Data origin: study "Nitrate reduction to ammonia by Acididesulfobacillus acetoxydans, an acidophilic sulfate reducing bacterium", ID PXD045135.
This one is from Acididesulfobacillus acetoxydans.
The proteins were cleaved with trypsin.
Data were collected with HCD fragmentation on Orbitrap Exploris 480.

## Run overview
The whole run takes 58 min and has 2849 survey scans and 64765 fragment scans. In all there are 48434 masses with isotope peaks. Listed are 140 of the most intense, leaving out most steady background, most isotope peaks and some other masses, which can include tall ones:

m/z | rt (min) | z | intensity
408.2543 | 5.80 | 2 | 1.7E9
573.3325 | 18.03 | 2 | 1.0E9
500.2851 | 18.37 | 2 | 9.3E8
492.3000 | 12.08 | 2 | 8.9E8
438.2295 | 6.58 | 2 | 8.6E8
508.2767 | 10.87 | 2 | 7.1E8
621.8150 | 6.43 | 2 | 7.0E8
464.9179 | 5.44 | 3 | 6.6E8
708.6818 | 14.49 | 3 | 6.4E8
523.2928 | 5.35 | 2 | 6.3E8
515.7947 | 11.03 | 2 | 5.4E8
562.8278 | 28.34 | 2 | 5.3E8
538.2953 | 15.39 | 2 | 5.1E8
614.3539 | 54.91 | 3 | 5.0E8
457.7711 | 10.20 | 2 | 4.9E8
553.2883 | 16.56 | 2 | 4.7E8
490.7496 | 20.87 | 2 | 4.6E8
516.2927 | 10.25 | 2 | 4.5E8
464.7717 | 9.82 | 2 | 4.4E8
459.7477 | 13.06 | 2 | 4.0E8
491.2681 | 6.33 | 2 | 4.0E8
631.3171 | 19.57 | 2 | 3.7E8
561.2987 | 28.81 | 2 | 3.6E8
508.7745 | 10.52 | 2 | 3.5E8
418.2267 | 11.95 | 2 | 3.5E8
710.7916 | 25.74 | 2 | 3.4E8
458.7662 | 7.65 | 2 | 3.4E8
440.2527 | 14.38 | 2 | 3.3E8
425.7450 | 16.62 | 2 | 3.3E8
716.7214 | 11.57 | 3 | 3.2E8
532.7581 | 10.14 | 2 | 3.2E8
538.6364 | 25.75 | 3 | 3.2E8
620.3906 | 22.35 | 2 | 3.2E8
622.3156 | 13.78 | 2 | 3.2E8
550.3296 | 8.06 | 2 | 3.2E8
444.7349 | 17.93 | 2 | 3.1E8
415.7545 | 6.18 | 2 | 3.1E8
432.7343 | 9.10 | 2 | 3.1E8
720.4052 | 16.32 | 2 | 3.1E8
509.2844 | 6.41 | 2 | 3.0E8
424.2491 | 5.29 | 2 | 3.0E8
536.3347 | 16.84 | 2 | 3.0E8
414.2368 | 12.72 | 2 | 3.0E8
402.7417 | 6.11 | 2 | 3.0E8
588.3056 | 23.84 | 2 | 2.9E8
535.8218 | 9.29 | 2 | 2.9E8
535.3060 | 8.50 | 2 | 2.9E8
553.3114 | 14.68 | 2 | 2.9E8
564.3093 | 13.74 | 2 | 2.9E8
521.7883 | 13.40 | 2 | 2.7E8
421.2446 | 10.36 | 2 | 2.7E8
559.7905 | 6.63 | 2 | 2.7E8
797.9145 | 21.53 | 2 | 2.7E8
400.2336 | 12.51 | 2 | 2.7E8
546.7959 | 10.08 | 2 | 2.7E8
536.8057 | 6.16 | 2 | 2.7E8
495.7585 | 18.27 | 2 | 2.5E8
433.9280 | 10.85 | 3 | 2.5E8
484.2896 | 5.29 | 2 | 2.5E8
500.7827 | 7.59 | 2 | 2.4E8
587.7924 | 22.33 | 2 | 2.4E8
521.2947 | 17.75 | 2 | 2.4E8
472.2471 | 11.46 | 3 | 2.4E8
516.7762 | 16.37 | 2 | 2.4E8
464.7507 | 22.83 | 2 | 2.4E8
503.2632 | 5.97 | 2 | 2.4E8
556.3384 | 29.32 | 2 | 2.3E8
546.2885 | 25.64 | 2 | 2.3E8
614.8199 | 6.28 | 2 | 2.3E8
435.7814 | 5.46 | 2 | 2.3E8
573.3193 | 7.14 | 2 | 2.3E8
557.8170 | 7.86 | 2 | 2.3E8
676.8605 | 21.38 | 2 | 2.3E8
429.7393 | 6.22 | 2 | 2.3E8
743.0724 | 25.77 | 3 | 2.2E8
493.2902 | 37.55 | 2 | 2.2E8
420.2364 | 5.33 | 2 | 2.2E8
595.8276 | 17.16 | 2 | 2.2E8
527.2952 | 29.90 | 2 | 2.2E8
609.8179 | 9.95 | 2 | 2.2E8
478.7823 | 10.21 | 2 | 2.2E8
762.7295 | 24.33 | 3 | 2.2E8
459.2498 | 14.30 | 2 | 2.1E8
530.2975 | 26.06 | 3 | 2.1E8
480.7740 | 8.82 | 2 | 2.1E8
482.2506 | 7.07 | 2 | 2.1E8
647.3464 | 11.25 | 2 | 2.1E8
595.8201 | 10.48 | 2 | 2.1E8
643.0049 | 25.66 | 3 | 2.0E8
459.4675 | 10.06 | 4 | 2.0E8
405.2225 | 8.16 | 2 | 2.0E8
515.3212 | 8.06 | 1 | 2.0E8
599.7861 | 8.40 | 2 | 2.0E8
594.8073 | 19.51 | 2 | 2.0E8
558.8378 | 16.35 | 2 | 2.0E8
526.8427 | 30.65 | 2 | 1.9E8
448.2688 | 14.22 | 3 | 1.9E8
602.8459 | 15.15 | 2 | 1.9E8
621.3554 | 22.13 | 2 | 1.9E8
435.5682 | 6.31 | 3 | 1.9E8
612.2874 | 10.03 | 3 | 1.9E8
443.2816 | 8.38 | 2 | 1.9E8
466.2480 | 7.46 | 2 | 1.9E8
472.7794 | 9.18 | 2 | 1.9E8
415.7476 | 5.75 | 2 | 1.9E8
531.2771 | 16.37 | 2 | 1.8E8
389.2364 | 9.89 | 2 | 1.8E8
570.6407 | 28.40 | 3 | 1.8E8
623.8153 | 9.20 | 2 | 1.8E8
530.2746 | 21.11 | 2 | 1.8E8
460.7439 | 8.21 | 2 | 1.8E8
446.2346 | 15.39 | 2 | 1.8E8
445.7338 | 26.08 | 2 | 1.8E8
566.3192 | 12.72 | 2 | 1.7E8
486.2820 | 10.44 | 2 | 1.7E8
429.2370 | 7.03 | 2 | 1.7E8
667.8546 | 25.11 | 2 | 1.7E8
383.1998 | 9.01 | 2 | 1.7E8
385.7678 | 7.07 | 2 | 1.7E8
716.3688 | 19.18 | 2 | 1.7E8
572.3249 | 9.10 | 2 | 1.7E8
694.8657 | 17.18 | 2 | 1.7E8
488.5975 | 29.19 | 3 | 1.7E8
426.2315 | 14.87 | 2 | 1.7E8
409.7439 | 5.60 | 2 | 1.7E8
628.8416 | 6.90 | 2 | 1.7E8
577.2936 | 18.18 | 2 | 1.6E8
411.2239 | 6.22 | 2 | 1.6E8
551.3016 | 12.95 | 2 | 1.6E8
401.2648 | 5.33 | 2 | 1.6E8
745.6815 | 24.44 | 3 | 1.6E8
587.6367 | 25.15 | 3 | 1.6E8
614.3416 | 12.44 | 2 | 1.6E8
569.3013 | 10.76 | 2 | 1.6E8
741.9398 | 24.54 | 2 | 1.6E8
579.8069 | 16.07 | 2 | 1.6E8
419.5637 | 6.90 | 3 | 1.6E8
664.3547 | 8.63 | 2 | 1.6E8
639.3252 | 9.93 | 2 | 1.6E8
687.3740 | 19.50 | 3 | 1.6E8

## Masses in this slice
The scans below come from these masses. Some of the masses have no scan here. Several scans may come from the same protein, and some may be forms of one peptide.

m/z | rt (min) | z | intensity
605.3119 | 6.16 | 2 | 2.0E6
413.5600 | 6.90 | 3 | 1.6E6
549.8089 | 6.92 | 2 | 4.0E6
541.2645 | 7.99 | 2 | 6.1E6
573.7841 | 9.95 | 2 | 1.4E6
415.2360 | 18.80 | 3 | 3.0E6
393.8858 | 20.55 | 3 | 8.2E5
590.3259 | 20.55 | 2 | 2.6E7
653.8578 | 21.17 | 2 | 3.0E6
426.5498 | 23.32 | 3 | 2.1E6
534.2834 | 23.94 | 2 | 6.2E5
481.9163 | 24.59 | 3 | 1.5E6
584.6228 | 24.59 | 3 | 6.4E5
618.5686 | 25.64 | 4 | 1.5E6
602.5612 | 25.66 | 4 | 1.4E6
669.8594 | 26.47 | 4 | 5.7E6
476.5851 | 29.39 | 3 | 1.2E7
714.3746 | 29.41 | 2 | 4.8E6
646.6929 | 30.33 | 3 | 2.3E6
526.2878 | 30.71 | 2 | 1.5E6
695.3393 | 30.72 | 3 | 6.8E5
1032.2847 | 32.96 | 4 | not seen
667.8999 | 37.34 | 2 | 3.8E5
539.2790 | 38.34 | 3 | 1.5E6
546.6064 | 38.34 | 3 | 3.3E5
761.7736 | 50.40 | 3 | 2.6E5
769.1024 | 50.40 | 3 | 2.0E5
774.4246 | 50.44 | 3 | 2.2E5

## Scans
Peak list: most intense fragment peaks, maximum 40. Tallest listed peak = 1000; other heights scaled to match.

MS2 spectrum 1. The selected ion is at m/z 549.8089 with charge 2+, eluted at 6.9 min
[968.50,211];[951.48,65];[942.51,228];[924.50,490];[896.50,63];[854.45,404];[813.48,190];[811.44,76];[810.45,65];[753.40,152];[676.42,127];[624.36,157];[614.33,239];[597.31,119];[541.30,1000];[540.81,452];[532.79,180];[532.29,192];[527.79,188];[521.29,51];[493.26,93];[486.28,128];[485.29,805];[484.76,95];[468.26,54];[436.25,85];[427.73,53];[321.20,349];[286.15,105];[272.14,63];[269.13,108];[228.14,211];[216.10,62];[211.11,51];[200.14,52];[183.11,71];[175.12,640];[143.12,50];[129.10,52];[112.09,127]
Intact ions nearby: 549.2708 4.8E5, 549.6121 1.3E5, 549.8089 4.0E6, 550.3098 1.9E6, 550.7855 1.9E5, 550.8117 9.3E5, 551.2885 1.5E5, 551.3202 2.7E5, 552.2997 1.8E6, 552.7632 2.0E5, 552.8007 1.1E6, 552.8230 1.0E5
Peak identities:
* 175.12 = y1
* 485.29 = y4
* 321.20 = y5(2+)
* 436.25 = y7(2+)
* 493.26 = y8(2+)
* 228.14 = b2
* 614.33 = b5
* 810.45 = b7
* 924.50 = b8
* 272.14 = y2-17
* 468.26 = y4-17
* 624.36 = y5-17
* 753.40 = y6-17
* 854.45 = y7-17
* 427.73 = y7-17(2+)
* 968.50 = y8-17
* 484.76 = y8-17(2+)
* 211.11 = b2-17
* 200.14 = a2
* 896.50 = a8
* 540.81 = precursor-18(2+)
* 541.30 = precursor-17(2+)
* 216.10 = NT internal
* 286.15 = ER internal
* 112.09 = imm. R-17
Best hit: LNTERPVNR
Estimated confidence: confident, 99%

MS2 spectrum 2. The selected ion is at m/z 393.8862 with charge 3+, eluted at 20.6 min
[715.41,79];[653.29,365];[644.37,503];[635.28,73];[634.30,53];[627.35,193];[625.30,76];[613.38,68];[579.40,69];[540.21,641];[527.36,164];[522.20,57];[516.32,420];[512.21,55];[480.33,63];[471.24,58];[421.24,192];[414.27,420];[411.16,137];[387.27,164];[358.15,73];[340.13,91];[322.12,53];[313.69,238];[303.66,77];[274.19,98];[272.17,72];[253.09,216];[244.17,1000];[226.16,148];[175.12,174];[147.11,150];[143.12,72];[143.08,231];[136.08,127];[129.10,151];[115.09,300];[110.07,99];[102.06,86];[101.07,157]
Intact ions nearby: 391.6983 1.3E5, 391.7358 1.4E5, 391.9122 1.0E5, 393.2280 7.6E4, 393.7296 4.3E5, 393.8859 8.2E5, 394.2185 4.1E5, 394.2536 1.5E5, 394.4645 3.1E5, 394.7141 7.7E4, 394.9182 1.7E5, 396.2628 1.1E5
Peak identities:
* 147.11 = y1
* 244.17 = y2
* 414.27 = y4
* 527.36 = y5
* 253.09 = b2
* 340.13 = b3
* 411.16 = b4
* 540.21 = b5
* 653.29 = b6
* 129.10 = y1-18
* 226.16 = y2-18
* 322.12 = b3-18
* 522.20 = b5-18
* 635.28 = b6-18
* 512.21 = a5
* 625.30 = a6
* 102.06 = imm. E
* 110.07 = imm. H
Best hit: DHSAELLGIPK
Estimated confidence: confident, 99%

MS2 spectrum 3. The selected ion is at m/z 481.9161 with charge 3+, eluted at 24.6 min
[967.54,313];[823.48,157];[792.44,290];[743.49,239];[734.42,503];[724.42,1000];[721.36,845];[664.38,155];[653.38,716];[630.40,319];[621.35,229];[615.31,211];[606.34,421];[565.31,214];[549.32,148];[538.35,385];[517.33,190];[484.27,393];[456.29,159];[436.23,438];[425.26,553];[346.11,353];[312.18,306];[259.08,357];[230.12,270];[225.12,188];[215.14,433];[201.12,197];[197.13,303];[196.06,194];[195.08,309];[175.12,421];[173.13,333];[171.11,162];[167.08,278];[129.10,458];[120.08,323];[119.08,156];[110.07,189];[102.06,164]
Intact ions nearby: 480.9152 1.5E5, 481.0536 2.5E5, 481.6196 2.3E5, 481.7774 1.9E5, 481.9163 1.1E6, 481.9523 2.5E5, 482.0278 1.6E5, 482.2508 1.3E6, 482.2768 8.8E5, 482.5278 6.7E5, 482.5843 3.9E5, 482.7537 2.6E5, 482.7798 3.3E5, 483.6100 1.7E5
Peak identities:
* 175.12 = y1
* 312.18 = y2
* 425.26 = y3
* 538.35 = y4
* 653.38 = y5
* 724.42 = y6
* 823.48 = y7
* 967.54 = y9
* 484.27 = y9(2+)
* 259.08 = b2-18
* 346.11 = b3-18
* 102.06 = a1
* 110.07 = imm. H
Best hit: EM(ox)SLGSVADIIHR
Estimated confidence: confident, 99%

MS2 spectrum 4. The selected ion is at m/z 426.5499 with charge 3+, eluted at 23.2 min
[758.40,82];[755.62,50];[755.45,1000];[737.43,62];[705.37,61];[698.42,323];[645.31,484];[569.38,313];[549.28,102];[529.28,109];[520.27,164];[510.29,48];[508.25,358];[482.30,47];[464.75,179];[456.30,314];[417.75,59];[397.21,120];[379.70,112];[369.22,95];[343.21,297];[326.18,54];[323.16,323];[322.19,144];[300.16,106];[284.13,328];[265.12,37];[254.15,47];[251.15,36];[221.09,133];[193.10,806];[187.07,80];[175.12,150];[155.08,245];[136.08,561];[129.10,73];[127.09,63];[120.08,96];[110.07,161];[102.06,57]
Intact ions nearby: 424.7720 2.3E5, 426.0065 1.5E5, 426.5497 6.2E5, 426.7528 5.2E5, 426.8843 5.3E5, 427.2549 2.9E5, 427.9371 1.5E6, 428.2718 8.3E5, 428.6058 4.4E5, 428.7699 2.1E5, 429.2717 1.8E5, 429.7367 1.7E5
Peak identities:
* 175.12 = y1
* 322.19 = y2
* 508.25 = y4
* 645.31 = y5
* 323.16 = y5(2+)
* 758.40 = y6
* 379.70 = y6(2+)
* 464.75 = y8(2+)
* 529.28 = y9(2+)
* 221.09 = b2
* 520.27 = y9-18(2+)
* 193.10 = a2
* 187.07 = EG internal
* 251.15 = IH internal
* 300.16 = EGL internal
* 102.06 = imm. E
* 110.07 = imm. H
* 120.08 = imm. F
* 136.08 = imm. Y
Best hit: GYEGLIHGEFR
Estimated confidence: confident, 99%

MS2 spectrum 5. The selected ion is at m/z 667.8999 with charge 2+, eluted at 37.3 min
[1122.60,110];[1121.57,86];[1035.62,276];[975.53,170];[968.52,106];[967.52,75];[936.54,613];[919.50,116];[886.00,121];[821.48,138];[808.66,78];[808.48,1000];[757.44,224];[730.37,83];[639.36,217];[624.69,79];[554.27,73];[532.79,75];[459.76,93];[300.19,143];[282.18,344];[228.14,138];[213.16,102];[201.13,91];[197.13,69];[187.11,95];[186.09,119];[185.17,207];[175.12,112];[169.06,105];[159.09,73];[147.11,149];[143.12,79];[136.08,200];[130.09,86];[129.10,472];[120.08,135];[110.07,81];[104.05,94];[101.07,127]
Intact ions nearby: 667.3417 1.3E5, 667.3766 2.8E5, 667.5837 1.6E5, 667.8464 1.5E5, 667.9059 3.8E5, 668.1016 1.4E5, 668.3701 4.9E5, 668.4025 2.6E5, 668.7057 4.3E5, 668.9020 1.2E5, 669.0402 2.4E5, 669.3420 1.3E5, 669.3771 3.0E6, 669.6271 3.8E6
Peak identities:
* 175.12 = y1
* 808.48 = y6
* 936.54 = y7
* 187.11 = b2
* 300.19 = b3
* 919.50 = y7-17
* 282.18 = b3-18
* 185.17 = IV-28 internal
* 201.13 = SI internal
* 213.16 = IV internal
* 228.14 = VQ internal
* 101.07 = imm. Q
* 120.08 = imm. F
* 136.08 = imm. Y
Best hit: VSIVQPIYLFR
Estimated confidence: confident, 99%

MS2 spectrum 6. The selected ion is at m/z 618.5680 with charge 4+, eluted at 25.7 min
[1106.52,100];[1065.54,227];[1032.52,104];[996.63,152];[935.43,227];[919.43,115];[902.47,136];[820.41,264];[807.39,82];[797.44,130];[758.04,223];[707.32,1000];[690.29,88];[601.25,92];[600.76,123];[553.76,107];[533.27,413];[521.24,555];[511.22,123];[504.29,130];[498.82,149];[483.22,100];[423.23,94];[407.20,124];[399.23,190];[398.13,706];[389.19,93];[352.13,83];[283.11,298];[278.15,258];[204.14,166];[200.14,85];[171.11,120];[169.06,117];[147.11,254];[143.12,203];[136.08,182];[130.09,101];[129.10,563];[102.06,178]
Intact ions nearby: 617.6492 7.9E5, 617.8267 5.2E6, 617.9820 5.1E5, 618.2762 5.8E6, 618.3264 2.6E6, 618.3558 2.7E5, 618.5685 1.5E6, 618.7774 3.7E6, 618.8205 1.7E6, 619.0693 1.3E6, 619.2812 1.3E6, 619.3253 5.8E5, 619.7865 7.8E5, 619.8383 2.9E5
Peak identities:
* 758.04 = y19(3+)
* 200.14 = b2
* 102.06 = imm. E
* 136.08 = imm. Y
Best hit: AKFSEYGKEISDEEAEELLKR
Estimated confidence: possible, 60%
Probably mixed in: EGNDLWNEMK [z=2] - y1 147.11, y2 278.15, y3 407.20, y4 521.24, y5 707.32, y6 820.41, y7 935.43

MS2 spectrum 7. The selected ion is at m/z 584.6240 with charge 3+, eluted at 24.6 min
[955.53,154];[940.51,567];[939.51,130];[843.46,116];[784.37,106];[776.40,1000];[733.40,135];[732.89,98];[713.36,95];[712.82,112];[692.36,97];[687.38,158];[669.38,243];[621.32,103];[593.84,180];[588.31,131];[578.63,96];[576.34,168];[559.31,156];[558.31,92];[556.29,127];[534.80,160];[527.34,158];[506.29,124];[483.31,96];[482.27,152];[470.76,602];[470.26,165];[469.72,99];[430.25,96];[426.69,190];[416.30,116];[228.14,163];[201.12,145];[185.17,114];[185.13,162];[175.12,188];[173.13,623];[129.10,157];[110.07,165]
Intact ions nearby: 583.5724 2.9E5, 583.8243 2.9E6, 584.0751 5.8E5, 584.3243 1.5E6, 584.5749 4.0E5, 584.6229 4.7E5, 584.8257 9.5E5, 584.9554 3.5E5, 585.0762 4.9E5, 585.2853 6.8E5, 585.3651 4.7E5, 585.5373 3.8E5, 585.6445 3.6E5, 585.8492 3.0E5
Peak identities: -
Best hit: unassigned

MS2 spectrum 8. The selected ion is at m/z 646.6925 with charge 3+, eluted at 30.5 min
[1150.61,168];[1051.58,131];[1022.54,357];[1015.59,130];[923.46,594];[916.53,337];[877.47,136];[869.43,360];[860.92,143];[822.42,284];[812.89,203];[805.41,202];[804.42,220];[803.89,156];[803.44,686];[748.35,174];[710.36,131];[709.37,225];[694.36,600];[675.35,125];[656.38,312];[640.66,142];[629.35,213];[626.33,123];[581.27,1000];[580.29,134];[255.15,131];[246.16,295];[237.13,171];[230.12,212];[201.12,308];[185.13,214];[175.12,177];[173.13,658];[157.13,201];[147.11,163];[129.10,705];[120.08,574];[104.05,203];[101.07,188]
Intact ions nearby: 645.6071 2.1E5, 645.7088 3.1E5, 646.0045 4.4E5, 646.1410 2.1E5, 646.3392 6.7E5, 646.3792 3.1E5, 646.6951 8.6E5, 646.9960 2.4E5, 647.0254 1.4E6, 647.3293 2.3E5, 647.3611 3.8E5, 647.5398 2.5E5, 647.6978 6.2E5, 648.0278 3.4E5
Peak identities:
* 175.12 = y1
* 246.16 = y2
* 581.27 = y5
* 694.36 = y6
* 822.42 = y7
* 923.46 = y8
* 1022.54 = y9
* 656.38 = b7
* 803.44 = b8
* 916.53 = b9
* 1015.59 = b10
* 804.42 = y15-18(2+)
* 157.13 = IA-28 internal
* 173.13 = VT-28 internal
* 185.13 = IA internal
* 201.12 = VT internal
* 230.12 = TQ internal
* 101.07 = imm. Q
* 120.08 = imm. F
Best hit: KIASGAQFIVTQLGYDAR
Estimated confidence: confident, 99%

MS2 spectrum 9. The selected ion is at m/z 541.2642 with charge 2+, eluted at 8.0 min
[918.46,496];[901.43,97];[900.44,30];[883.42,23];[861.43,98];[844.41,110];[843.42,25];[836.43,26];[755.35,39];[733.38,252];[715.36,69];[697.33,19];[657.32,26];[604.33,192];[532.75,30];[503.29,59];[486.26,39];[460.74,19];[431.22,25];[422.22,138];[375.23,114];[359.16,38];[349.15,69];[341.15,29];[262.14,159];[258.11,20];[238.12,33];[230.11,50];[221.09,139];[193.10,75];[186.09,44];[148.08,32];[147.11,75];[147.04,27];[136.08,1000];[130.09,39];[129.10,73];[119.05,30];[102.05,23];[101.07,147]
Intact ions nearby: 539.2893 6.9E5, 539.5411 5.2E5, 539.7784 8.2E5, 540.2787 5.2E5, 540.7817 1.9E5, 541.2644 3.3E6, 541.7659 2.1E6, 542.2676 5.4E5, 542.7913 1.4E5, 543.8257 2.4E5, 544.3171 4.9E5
Peak identities:
* 147.11 = y1
* 262.14 = y2
* 375.23 = y3
* 503.29 = y4
* 604.33 = y5
* 733.38 = y6
* 861.43 = y7
* 431.22 = y7(2+)
* 918.46 = y8
* 221.09 = b2
* 349.15 = b3
* 129.10 = y1-18
* 130.09 = y1-17
* 486.26 = y4-17
* 715.36 = y6-18
* 843.42 = y7-18
* 844.41 = y7-17
* 422.22 = y7-18(2+)
* 900.44 = y8-18
* 901.43 = y8-17
* 193.10 = a2
* 532.75 = precursor-17(2+)
* 186.09 = GQ internal
* 230.11 = TQ internal
* 258.11 = QE internal
* 341.15 = QET-18 internal
* 359.16 = QET internal
* 101.07 = imm. Q
* 102.05 = imm. E
* 136.08 = imm. Y
Best hit: YGQETQIDK
Estimated confidence: confident, 99%

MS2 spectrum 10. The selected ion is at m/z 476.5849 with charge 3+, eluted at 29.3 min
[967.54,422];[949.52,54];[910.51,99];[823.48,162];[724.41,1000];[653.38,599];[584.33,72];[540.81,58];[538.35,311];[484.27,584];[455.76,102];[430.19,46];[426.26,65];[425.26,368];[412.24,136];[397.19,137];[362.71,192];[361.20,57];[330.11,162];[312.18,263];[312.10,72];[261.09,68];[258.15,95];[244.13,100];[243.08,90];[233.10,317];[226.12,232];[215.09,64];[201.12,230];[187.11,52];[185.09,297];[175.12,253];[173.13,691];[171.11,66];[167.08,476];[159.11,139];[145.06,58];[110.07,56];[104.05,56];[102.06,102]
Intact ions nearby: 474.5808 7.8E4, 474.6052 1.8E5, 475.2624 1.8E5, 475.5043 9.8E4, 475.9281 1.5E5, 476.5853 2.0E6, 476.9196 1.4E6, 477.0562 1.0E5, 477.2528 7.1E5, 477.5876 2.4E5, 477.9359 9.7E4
Compared with scan 3, this peptide measures about 15.99 Da lighter. Recurring here: that scan's y2, y3, y4, y5, y6, y7, y9 and y9(2+).
Peak identities:
* 175.12 = y1
* 312.18 = y2
* 425.26 = y3
* 538.35 = y4
* 653.38 = y5
* 724.41 = y6
* 362.71 = y6(2+)
* 823.48 = y7
* 412.24 = y7(2+)
* 910.51 = y8
* 455.76 = y8(2+)
* 967.54 = y9
* 484.27 = y9(2+)
* 540.81 = y10(2+)
* 584.33 = y11(2+)
* 261.09 = b2
* 949.52 = y9-18
* 243.08 = b2-18
* 330.11 = b3-18
* 102.06 = a1
* 233.10 = a2
* 145.06 = GS internal
* 159.11 = SV-28 internal
* 171.11 = LG internal
* 173.13 = SL-28 internal
* 187.11 = SV internal
* 201.12 = SL internal
* 226.12 = GSV-18 internal
* 244.13 = GSV internal
* 258.15 = SLG internal
* 104.05 = imm. M
* 110.07 = imm. H
Best hit: EMSLGSVADIIHR
Estimated confidence: confident, 99%

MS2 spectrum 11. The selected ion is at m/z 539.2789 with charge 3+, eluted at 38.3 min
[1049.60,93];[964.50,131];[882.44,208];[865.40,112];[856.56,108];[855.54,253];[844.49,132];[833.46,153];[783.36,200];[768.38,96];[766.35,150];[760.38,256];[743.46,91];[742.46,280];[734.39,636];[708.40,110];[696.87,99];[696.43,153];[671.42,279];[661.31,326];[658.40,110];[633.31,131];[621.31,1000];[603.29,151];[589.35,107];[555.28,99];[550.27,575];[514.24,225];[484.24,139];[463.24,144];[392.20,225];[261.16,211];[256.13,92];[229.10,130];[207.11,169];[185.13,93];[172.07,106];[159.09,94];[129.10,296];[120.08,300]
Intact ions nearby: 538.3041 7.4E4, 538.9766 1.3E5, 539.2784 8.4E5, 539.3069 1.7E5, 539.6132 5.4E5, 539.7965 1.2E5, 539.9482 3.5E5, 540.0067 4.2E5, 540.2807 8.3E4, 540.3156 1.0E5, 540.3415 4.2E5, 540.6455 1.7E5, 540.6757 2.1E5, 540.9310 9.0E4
Peak identities:
* 261.16 = y3
* 392.20 = y4
* 463.24 = y5
* 550.27 = y6
* 621.31 = y7
* 734.39 = y8
* 833.46 = y9
* 229.10 = b3
* 783.36 = b9
* 882.44 = b10
* 129.10 = y1-18
* 603.29 = y7-18
* 766.35 = b9-17
* 865.40 = b10-17
* 172.07 = GN internal
* 185.13 = AL internal
* 256.13 = PSA internal
* 484.24 = PSALD internal
* 555.28 = PSALDA internal
Best hit: GGNPSALDAVIASAMGGK
Estimated confidence: probable, 90%
Probably mixed in: RGDGQFVLAGNIIVR [z=3] - b5 514.24, b6 661.31, y6 671.42, y7 742.46, b7 760.38, y8 855.54

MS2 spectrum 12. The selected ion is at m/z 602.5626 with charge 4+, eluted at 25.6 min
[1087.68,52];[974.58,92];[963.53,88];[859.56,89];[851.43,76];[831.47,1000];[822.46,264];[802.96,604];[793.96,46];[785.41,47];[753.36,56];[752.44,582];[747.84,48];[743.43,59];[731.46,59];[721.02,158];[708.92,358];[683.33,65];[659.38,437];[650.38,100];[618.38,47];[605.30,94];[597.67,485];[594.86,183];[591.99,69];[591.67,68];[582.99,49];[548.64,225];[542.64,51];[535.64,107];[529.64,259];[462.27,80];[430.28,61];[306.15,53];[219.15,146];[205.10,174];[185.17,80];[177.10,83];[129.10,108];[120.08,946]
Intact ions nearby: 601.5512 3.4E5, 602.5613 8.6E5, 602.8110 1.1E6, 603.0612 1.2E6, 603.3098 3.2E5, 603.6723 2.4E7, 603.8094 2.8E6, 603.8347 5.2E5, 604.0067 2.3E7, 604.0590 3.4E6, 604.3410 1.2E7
Peak identities:
* 605.30 = y5
* 851.43 = y7
* 129.10 = y1-18
* 185.17 = a2
* 120.08 = imm. F
Best hit: IVDTTLRDGEQTAGVVFSNQEK
Estimated confidence: possible, 60%

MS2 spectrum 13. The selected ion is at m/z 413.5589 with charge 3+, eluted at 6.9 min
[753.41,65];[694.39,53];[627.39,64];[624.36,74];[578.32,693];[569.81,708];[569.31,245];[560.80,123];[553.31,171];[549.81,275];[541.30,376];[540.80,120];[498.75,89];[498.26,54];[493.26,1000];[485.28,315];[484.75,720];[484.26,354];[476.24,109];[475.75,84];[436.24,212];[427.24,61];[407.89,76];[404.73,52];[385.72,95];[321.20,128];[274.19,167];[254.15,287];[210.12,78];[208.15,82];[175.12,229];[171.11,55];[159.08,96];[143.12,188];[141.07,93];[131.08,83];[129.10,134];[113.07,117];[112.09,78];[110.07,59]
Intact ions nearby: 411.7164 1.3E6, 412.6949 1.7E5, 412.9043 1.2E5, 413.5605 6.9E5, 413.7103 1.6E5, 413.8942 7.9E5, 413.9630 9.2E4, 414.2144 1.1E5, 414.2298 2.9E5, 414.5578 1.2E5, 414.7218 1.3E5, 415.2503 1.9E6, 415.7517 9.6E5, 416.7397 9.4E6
Against scan 1, this peptide measures about 140.05 Da heavier. Shared peaks include scan 1's y1, y4, y5(2+), y7(2+) and y8(2+).
Peak identities:
* 175.12 = y1
* 485.28 = y4
* 321.20 = y5(2+)
* 385.72 = y6(2+)
* 436.24 = y7(2+)
* 493.26 = y8(2+)
* 549.81 = y9(2+)
* 578.32 = y10(2+)
* 141.07 = b2
* 254.15 = b3
* 624.36 = y5-17
* 753.41 = y6-17
* 427.24 = y7-18(2+)
* 484.26 = y8-18(2+)
* 484.75 = y8-17(2+)
* 540.80 = y9-18(2+)
* 541.30 = y9-17(2+)
* 569.31 = y10-18(2+)
* 569.81 = y10-17(2+)
* 113.07 = a2
* 143.12 = GL-28 internal
* 171.11 = GL internal
* 112.09 = imm. R-17
Best hit: T(-h2o)GLNTERPVNR
Estimated confidence: possible, 60%
Could also be: TGLNT(-h2o)ERPVNR - unlikely, 25%
These differ only in where the modification sits.

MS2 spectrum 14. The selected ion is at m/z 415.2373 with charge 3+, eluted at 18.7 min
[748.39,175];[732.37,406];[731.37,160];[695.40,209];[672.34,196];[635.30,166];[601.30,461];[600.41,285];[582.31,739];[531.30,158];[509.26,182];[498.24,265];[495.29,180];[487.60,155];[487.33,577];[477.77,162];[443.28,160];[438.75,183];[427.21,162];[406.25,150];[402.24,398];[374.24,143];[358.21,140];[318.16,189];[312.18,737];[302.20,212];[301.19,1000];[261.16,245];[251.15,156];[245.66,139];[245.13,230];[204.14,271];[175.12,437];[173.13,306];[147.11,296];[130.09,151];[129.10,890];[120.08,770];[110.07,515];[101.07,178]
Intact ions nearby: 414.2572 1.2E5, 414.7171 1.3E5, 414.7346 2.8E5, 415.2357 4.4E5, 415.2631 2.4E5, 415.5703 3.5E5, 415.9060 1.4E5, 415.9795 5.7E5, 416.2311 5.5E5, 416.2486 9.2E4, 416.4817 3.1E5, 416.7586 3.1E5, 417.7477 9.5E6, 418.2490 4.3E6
Peak identities:
* 147.11 = y1
* 204.14 = y2
* 301.19 = y3
* 402.24 = y4
* 509.26 = y9(2+)
* 582.31 = b5
* 695.40 = b6
* 129.10 = y1-18
* 130.09 = y1-17
* 531.30 = y5-18
* 110.07 = imm. H
* 120.08 = imm. F
Best hit: LLHAM(ox)IFTPGK
Estimated confidence: confident, 99%
Probably mixed in: SLREDALKLHADHR [z=4] - y1 175.12, y2 312.18, y3 427.21, y4 498.24, b5 601.30, y5 635.30, b6 672.34, y6 748.39

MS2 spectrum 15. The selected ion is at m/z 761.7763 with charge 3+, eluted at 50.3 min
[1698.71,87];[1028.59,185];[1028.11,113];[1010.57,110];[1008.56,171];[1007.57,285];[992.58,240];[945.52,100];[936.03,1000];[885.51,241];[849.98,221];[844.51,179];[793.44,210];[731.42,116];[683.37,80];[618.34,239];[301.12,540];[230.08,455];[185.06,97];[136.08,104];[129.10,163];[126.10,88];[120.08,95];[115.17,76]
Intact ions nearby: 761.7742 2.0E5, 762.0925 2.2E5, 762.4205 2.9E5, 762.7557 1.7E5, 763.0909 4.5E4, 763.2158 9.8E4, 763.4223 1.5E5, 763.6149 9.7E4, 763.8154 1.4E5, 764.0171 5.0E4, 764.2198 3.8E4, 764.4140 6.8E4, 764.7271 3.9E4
Peak identities:
* 618.34 = y6
* 731.42 = y7
* 844.51 = y8
* 1007.57 = y9
* 683.37 = b6
* 992.58 = b9
* 120.08 = imm. F
* 136.08 = imm. Y
Best hit: VNNLEIPLVGNIYILPFGAAR
Estimated confidence: probable, 90%

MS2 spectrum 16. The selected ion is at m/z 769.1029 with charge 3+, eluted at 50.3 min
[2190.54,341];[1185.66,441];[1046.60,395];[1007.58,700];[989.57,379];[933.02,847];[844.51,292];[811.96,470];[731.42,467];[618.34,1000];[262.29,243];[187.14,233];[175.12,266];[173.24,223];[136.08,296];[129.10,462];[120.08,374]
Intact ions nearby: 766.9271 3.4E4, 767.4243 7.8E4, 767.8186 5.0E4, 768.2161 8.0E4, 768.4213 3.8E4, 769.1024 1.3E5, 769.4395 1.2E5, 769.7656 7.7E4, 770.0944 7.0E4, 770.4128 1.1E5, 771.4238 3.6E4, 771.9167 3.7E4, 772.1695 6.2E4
Peak identities:
* 175.12 = y1
* 618.34 = y6
* 731.42 = y7
* 844.51 = y8
* 1007.58 = y9
* 933.02 = y17(2+)
* 989.57 = y18(2+)
* 1046.60 = y19(2+)
* 120.08 = imm. F
* 136.08 = imm. Y
Best hit: VNNLEIPLVGNIYILPFGAAR + a sodium ion in place of a proton (+21.982 Da) (site open)
Estimated confidence: possible, 40%

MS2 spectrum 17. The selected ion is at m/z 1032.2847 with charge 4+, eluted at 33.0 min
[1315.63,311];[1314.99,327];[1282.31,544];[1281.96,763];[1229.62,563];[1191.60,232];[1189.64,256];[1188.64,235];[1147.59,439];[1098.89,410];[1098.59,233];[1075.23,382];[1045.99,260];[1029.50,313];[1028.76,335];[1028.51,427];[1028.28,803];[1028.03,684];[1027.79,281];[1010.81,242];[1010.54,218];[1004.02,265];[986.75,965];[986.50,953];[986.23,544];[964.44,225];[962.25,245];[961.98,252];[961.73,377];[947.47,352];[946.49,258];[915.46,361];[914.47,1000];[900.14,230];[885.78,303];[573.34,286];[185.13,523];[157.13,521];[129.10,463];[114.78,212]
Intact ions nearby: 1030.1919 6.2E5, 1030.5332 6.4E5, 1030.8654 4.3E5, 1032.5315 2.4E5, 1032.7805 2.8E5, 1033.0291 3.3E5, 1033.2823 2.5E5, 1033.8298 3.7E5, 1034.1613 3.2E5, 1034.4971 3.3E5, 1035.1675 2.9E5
Peak identities:
* 573.34 = y5
* 914.47 = y8
* 1189.64 = y10
* 946.49 = y16(2+)
* 900.14 = y24(3+)
* 185.13 = b2
* 1315.63 = b13
* 157.13 = a2
* 1027.79 = precursor-18(4+)
* 1028.03 = precursor-17(4+)
* 1028.28 = precursor-17(4+)+i
Best hit: AIVGTNMFAHESGIHADGALKNPLTYEVFKPEDVGLER
Estimated confidence: possible, 60%

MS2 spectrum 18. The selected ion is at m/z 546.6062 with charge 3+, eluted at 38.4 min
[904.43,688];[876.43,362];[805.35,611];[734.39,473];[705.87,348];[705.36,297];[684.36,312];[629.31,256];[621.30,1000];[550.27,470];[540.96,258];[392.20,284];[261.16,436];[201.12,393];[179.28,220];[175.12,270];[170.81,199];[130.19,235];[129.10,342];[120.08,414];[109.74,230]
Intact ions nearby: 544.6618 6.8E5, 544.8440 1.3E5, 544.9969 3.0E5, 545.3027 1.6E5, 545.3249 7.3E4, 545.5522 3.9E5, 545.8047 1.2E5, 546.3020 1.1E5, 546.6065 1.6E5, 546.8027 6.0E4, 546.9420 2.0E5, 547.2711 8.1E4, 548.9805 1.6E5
Peak identities:
* 261.16 = y3
* 392.20 = y4
* 550.27 = y6
* 621.30 = y7
* 734.39 = y8
* 705.36 = y15(2+)
* 805.35 = b9
* 904.43 = b10
* 129.10 = y1-18
* 705.87 = y15(2+)+i
Best hit: GGNPSALDAVIASAMGGK with a sodium ion in place of a proton (+21.982 Da) (unlocalised)
Estimated confidence: possible, 40%

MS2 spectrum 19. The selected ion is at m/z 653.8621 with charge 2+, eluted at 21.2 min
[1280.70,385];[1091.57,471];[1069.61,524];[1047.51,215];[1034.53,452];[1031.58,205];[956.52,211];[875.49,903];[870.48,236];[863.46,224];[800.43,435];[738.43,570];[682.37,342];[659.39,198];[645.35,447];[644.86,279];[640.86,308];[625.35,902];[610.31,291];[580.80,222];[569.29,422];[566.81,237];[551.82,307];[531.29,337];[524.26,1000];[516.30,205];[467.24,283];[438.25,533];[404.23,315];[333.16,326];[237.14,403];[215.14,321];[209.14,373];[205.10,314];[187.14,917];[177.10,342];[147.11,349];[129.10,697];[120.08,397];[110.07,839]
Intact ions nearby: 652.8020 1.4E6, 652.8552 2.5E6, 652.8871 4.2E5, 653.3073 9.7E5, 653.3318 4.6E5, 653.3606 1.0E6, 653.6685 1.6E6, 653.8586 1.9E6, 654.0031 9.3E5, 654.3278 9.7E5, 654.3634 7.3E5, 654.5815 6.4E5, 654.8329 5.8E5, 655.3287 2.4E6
Peak identities:
* 147.11 = y1
* 625.35 = y6
* 738.43 = y7
* 875.49 = y8
* 438.25 = y8(2+)
* 1031.58 = y10
* 516.30 = y10(2+)
* 551.82 = y11(2+)
* 205.10 = b2
* 333.16 = b4
* 569.29 = b6
* 682.37 = b7
* 467.24 = b10(2+)
* 1047.51 = b11
* 524.26 = b11(2+)
* 580.80 = b12(2+)
* 129.10 = y1-18
* 177.10 = a2
* 644.86 = precursor-18(2+)
* 209.14 = VH-28 internal
* 237.14 = VH internal
* 110.07 = imm. H
* 120.08 = imm. F
Best hit: GFAGVHIGGHNIK
Estimated confidence: confident, 99%

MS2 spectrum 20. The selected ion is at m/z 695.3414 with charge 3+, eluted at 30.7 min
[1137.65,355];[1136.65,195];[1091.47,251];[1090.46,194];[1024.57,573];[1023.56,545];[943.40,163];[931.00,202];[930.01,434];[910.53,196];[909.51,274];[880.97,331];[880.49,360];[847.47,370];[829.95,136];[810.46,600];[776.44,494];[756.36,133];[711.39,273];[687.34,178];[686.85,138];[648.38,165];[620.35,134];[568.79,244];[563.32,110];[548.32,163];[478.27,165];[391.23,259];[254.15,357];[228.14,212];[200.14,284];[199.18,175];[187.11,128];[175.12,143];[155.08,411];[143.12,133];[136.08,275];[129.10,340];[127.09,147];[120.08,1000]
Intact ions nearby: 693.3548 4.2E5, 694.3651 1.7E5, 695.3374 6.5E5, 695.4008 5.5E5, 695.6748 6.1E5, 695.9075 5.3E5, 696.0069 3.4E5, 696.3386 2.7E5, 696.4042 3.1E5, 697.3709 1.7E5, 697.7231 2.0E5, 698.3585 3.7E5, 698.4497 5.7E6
Peak identities:
* 391.23 = y3
* 478.27 = y4
* 648.38 = y6
* 776.44 = y8
* 847.47 = y9
* 155.08 = b2
* 943.40 = b9
* 1090.46 = b10
* 129.10 = y1-18
* 127.09 = a2
* 120.08 = imm. F
* 136.08 = imm. Y
* 1091.47 = b10+i
Best hit: GPSYHQASDFFAGAAVSPFK
Estimated confidence: probable, 90%
Probably mixed in: GPVLNVVYPIYR [z=2] - y1 175.12, b3 254.15, y5 711.39, y6 810.46, y8 1023.56, y9 1136.65

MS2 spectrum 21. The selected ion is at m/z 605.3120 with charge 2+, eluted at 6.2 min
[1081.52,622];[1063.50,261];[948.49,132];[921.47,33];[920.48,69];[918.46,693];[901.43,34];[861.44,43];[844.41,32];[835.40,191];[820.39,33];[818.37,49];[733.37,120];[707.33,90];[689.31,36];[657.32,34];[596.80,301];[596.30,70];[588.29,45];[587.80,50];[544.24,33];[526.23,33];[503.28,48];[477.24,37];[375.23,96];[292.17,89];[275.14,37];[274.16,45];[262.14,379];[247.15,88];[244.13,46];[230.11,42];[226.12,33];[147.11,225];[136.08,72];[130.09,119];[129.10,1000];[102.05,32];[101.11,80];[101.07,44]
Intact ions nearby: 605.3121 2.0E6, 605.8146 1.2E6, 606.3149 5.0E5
Relative to scan 9, the neutral mass is about 128.10 Da heavier. The peaks in common include scan 9's y1, y2, y3, y4, y6, y7 and y8. Shifted by that mass: that scan's b3 to 477.24 (b4 here).
Peak identities:
* 147.11 = y1
* 262.14 = y2
* 375.23 = y3
* 503.28 = y4
* 733.37 = y6
* 861.44 = y7
* 918.46 = y8
* 1081.52 = y9
* 292.17 = b2
* 477.24 = b4
* 707.33 = b6
* 835.40 = b7
* 948.49 = b8
* 1063.50 = b9
* 129.10 = y1-18
* 130.09 = y1-17
* 244.13 = y2-18
* 844.41 = y7-17
* 901.43 = y8-17
* 274.16 = b2-18
* 275.14 = b2-17
* 818.37 = b7-17
* 101.11 = a1
* 920.48 = a8
* 596.30 = precursor-18(2+)
* 596.80 = precursor-17(2+)
* 230.11 = TQ internal
* 101.07 = imm. Q
* 136.08 = imm. Y
Best hit: KYGQETQIDK
Estimated confidence: confident, 99%

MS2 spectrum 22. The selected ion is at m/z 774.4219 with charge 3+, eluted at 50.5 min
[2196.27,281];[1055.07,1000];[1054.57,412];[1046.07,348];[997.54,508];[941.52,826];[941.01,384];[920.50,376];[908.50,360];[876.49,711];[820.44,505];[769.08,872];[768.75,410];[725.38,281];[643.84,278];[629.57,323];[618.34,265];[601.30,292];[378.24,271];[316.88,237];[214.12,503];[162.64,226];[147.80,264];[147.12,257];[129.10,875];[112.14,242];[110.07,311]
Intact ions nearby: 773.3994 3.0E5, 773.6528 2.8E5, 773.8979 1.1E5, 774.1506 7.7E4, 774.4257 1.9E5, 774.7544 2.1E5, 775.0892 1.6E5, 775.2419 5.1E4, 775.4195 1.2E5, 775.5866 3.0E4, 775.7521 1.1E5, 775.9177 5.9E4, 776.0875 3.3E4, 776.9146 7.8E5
Peak identities:
* 618.34 = y6
* 941.01 = y17(2+)
* 997.54 = y18(2+)
* 1054.57 = y19(2+)
* 214.12 = b2
* 1046.07 = y19-17(2+)
* 768.75 = precursor-17(3+)
* 769.08 = precursor-17(3+)+i
* 941.52 = y17(2+)+i
* 1055.07 = y19(2+)+i
Best hit: VNNLEIPLVGNIYILPFGAAR + a calcium ion in place of two protons (+37.947 Da) (site open)
Estimated confidence: unlikely, 30%

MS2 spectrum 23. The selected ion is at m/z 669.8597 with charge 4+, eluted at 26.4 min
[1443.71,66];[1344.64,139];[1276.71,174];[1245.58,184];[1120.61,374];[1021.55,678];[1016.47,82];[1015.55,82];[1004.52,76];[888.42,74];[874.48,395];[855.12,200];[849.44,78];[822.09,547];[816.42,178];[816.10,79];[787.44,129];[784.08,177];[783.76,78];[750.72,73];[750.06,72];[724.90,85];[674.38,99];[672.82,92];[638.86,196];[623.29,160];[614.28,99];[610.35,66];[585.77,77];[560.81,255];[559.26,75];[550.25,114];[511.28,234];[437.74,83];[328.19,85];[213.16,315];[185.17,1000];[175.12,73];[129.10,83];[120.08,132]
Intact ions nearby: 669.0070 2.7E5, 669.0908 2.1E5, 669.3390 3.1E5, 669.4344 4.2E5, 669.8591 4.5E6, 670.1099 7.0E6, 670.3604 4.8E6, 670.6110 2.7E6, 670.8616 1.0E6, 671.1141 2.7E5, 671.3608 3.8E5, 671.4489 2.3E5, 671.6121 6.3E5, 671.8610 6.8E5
Peak identities:
* 175.12 = y1
* 787.44 = y6
* 874.48 = y7
* 437.74 = y7(2+)
* 1021.55 = y8
* 511.28 = y8(2+)
* 1120.61 = y9
* 560.81 = y9(2+)
* 610.35 = y10(2+)
* 1276.71 = y11
* 638.86 = y11(2+)
* 674.38 = y12(2+)
* 724.90 = y13(2+)
* 750.06 = y20(3+)
* 822.09 = y22(3+)
* 855.12 = y23(3+)
* 213.16 = b2
* 328.19 = b3
* 1004.52 = y8-17
* 185.17 = a2
* 120.08 = imm. F
Best hit: IVDTTLRDGEQTAGVVFSNQEKLR
Estimated confidence: confident, 99%

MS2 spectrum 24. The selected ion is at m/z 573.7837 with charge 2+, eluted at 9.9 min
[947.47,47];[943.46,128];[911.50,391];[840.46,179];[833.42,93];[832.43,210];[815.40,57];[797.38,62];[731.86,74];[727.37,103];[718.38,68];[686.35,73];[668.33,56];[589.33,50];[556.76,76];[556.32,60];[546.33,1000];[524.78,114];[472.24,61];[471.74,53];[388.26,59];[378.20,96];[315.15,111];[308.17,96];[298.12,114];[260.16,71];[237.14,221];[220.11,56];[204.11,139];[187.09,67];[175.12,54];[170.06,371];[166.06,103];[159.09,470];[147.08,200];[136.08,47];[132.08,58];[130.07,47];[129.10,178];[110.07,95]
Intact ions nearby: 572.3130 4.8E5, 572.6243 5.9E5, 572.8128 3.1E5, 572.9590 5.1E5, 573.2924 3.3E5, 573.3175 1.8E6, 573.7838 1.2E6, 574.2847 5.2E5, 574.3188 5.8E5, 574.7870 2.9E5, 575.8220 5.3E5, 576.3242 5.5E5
Peak identities:
* 147.08 = y1
* 260.16 = y2
* 388.26 = y3
* 589.33 = y5
* 718.38 = y6
* 832.43 = y7
* 315.15 = b2
* 815.40 = y7-17
* 943.46 = y8-17
* 471.74 = y8-18(2+)
* 298.12 = b2-17
* 159.09 = imm. W
* 472.24 = y8-18(2+)+i
Best hit: WQNENSKLQ
Estimated confidence: confident, 99%

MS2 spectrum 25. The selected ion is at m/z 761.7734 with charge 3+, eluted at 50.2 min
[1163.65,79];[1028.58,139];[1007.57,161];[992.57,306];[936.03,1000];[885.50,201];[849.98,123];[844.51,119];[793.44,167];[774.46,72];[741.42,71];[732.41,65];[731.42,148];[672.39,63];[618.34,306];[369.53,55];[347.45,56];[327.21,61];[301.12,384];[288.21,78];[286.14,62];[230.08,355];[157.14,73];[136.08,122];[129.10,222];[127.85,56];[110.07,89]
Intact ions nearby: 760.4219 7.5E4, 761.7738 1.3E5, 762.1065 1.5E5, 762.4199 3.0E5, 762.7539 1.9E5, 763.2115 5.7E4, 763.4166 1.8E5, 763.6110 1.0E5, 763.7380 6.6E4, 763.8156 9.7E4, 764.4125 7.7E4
Same precursor as scan 15 and at about the same time. The peaks in common include scan 15's y6, y7, y8 and y9.
Peak identities:
* 618.34 = y6
* 731.42 = y7
* 844.51 = y8
* 1007.57 = y9
* 1163.65 = b11
* 136.08 = imm. Y
Best hit: VNNLEIPLVGNIYILPFGAAR
Estimated confidence: probable, 90%

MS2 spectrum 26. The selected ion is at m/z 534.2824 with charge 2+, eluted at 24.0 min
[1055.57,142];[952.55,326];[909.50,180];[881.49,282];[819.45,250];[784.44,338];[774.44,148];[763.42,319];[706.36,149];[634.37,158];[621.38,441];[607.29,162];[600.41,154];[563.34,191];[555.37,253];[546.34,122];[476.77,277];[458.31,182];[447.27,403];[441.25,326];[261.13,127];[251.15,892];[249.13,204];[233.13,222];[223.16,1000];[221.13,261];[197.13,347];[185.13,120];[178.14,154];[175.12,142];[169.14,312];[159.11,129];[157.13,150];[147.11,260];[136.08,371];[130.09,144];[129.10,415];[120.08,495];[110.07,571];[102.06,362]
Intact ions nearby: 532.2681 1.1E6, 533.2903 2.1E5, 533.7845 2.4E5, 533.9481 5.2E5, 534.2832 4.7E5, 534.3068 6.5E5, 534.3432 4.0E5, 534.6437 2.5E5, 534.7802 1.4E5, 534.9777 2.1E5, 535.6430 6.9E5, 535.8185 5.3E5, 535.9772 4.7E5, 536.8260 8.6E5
Peak identities:
* 175.12 = y1
* 607.29 = y5
* 706.36 = y6
* 819.45 = y7
* 249.13 = b2
* 221.13 = a2
* 102.06 = imm. E
* 120.08 = imm. F
Best hit: TFLVEVM(ox)GR
Estimated confidence: probable, 90%

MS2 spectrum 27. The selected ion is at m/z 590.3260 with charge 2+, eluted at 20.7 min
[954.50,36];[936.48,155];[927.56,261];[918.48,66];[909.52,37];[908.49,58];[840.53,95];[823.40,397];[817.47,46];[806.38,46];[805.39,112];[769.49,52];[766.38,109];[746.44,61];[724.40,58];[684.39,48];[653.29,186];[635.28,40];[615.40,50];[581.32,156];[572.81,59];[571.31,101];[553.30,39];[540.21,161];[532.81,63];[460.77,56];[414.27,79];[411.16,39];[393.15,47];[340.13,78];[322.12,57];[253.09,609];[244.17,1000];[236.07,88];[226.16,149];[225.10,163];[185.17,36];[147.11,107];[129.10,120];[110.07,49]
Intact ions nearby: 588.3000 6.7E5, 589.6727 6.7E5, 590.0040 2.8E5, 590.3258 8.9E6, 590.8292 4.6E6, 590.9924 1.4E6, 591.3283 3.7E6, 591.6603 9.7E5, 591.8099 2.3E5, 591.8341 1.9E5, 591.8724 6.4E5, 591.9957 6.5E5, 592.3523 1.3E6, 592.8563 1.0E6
The same neutral mass as scan 2, in a different charge state and at about the same time. The peaks in common include scan 2's b2, b3, b4, b5, b6, y1, y2 and y4.
Peak identities:
* 147.11 = y1
* 244.17 = y2
* 414.27 = y4
* 769.49 = y7
* 840.53 = y8
* 927.56 = y9
* 532.81 = y10(2+)
* 253.09 = b2
* 340.13 = b3
* 411.16 = b4
* 540.21 = b5
* 653.29 = b6
* 766.38 = b7
* 823.40 = b8
* 936.48 = b9
* 129.10 = y1-18
* 226.16 = y2-18
* 322.12 = b3-18
* 393.15 = b4-18
* 635.28 = b6-18
* 805.39 = b8-18
* 918.48 = b9-18
* 225.10 = a2
* 908.49 = a9
* 581.32 = precursor-18(2+)
* 110.07 = imm. H
Best hit: DHSAELLGIPK
Estimated confidence: confident, 99%
Probably mixed in: RIEPLDTEAMAQIRK [z=3] - y5 615.40, b6 724.40, y6 746.44, y7 817.47, b8 954.50

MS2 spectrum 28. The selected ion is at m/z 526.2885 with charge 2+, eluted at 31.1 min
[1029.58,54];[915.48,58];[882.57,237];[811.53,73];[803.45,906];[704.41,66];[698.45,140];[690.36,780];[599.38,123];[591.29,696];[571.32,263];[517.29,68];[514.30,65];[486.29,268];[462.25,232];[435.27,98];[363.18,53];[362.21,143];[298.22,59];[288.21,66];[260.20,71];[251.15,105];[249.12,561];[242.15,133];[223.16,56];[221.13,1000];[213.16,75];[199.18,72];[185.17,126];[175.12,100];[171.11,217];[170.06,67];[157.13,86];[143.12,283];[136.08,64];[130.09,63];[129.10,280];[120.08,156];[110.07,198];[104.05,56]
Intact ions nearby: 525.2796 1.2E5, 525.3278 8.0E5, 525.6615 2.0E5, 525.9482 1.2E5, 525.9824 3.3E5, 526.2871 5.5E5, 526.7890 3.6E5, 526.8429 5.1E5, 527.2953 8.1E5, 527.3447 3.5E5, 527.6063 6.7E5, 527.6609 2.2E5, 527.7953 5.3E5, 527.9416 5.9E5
Relative to scan 26, this peptide measures about 15.99 Da lighter. Shared peaks include that scan's b2 and y1. Moved by the same mass: that scan's y5 to 591.29, y6 to 690.36, y7 to 803.45.
Peak identities:
* 175.12 = y1
* 363.18 = y3
* 462.25 = y4
* 591.29 = y5
* 690.36 = y6
* 803.45 = y7
* 249.12 = b2
* 362.21 = b3
* 221.13 = a2
* 185.17 = LV-28 internal
* 213.16 = LV internal
* 104.05 = imm. M
* 120.08 = imm. F
Best hit: TFLVEVMGR
Estimated confidence: confident, 99%
Probably mixed in: AVALVLPELK [z=2] - b2 171.11, b3 242.15, y2 260.20, y4 486.29, y5 599.38, y6 698.45, y7 811.53, y8 882.57

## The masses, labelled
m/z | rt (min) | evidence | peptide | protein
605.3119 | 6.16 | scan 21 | KYGQETQIDK | Methylenetetrahydrofolate reductase (A0A8S0X389)
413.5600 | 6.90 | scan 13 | T(-h2o)GLNTERPVNR (site uncertain) | Methylenetetrahydrofolate reductase (A0A8S0X389)
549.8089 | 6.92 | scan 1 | LNTERPVNR | Methylenetetrahydrofolate reductase (A0A8S0X389)
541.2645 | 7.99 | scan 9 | YGQETQIDK | Methylenetetrahydrofolate reductase (A0A8S0X389)
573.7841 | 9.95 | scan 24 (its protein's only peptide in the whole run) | WQNENSKLQ | FHA domain protein (A0A8S0XCR4) (rests on one peptide)
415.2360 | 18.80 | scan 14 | LLHAM(ox)IFTPGK | Methylenetetrahydrofolate reductase (A0A8S0X389)
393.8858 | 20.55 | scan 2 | DHSAELLGIPK | Methylenetetrahydrofolate reductase (A0A8S0X389)
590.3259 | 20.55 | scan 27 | DHSAELLGIPK | Methylenetetrahydrofolate reductase (A0A8S0X389)
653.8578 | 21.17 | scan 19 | GFAGVHIGGHNIK | Methylenetetrahydrofolate reductase (A0A8S0X389)
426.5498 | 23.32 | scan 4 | GYEGLIHGEFR | pfkA
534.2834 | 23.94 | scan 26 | TFLVEVM(ox)GR | pfkA
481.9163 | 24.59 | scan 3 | EM(ox)SLGSVADIIHR | pfkA
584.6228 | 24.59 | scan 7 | no label | -
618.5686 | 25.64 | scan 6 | AKFSEYGKEISDEEAEELLKR (uncertain) | 2-isopropylmalate synthase 2 (A0A8S0VXX2), if the peptide is right
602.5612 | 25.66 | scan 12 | IVDTTLRDGEQTAGVVFSNQEK (uncertain) | 2-isopropylmalate synthase 2 (A0A8S0VXX2), if the peptide is right
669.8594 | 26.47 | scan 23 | IVDTTLRDGEQTAGVVFSNQEKLR | 2-isopropylmalate synthase 2 (A0A8S0VXX2)
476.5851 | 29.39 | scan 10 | EMSLGSVADIIHR | pfkA
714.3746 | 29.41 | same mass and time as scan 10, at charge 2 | EMSLGSVADIIHR | pfkA
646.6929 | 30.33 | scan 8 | KIASGAQFIVTQLGYDAR | Methylenetetrahydrofolate reductase (A0A8S0X389)
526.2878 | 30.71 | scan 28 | TFLVEVMGR | pfkA
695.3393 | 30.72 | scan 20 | GPSYHQASDFFAGAAVSPFK | Methylenetetrahydrofolate reductase (A0A8S0X389)
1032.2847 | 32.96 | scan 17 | AIVGTNMFAHESGIHADGALKNPLTYEVFKPEDVGLER (uncertain) | 2-isopropylmalate synthase 2 (A0A8S0VXX2), if the peptide is right
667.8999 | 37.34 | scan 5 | VSIVQPIYLFR | DUF218 domain containing protein (A0A8S0XD39)
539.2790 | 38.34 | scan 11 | GGNPSALDAVIASAMGGK | pfkA
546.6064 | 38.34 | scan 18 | GGNPSALDAVIASAMGGK with a sodium ion in place of a proton (+21.982 Da); the site is not settled (only a guess) | pfkA, if the peptide is right
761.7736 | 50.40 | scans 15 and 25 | VNNLEIPLVGNIYILPFGAAR | Methylenetetrahydrofolate reductase (A0A8S0X389)
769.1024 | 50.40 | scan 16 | VNNLEIPLVGNIYILPFGAAR, carrying a sodium ion in place of a proton (+21.982 Da) at an undetermined site (only a guess) | Methylenetetrahydrofolate reductase (A0A8S0X389), if the peptide is right
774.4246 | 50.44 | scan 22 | VNNLEIPLVGNIYILPFGAAR + a calcium ion in place of two protons (+37.947 Da) (site open) (only a guess) | Methylenetetrahydrofolate reductase (A0A8S0X389), if the peptide is right

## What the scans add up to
- Scans 1, 2, 8, 9, 13, 14, 15, 19, 20, 21, 25 and 27: 10 peptides of Methylenetetrahydrofolate reductase (DEACI_0514, A0A8S0X389). These scans cover residues 153-172, 188-205, 216-236, 285-297, 339-349, 367-377, 466-475 and 499-509 of its 517 residues. Scans 16 and 22 may belong here too.
- Scans 3, 4, 10, 11, 26 and 28: 4 peptides of ATP-dependent 6-phosphofructokinase (pfkA, A0A8S0Y2V6). These scans cover residues 44-67, 167-175 and 257-274 of its 323 residues. Scan 18 may belong here too.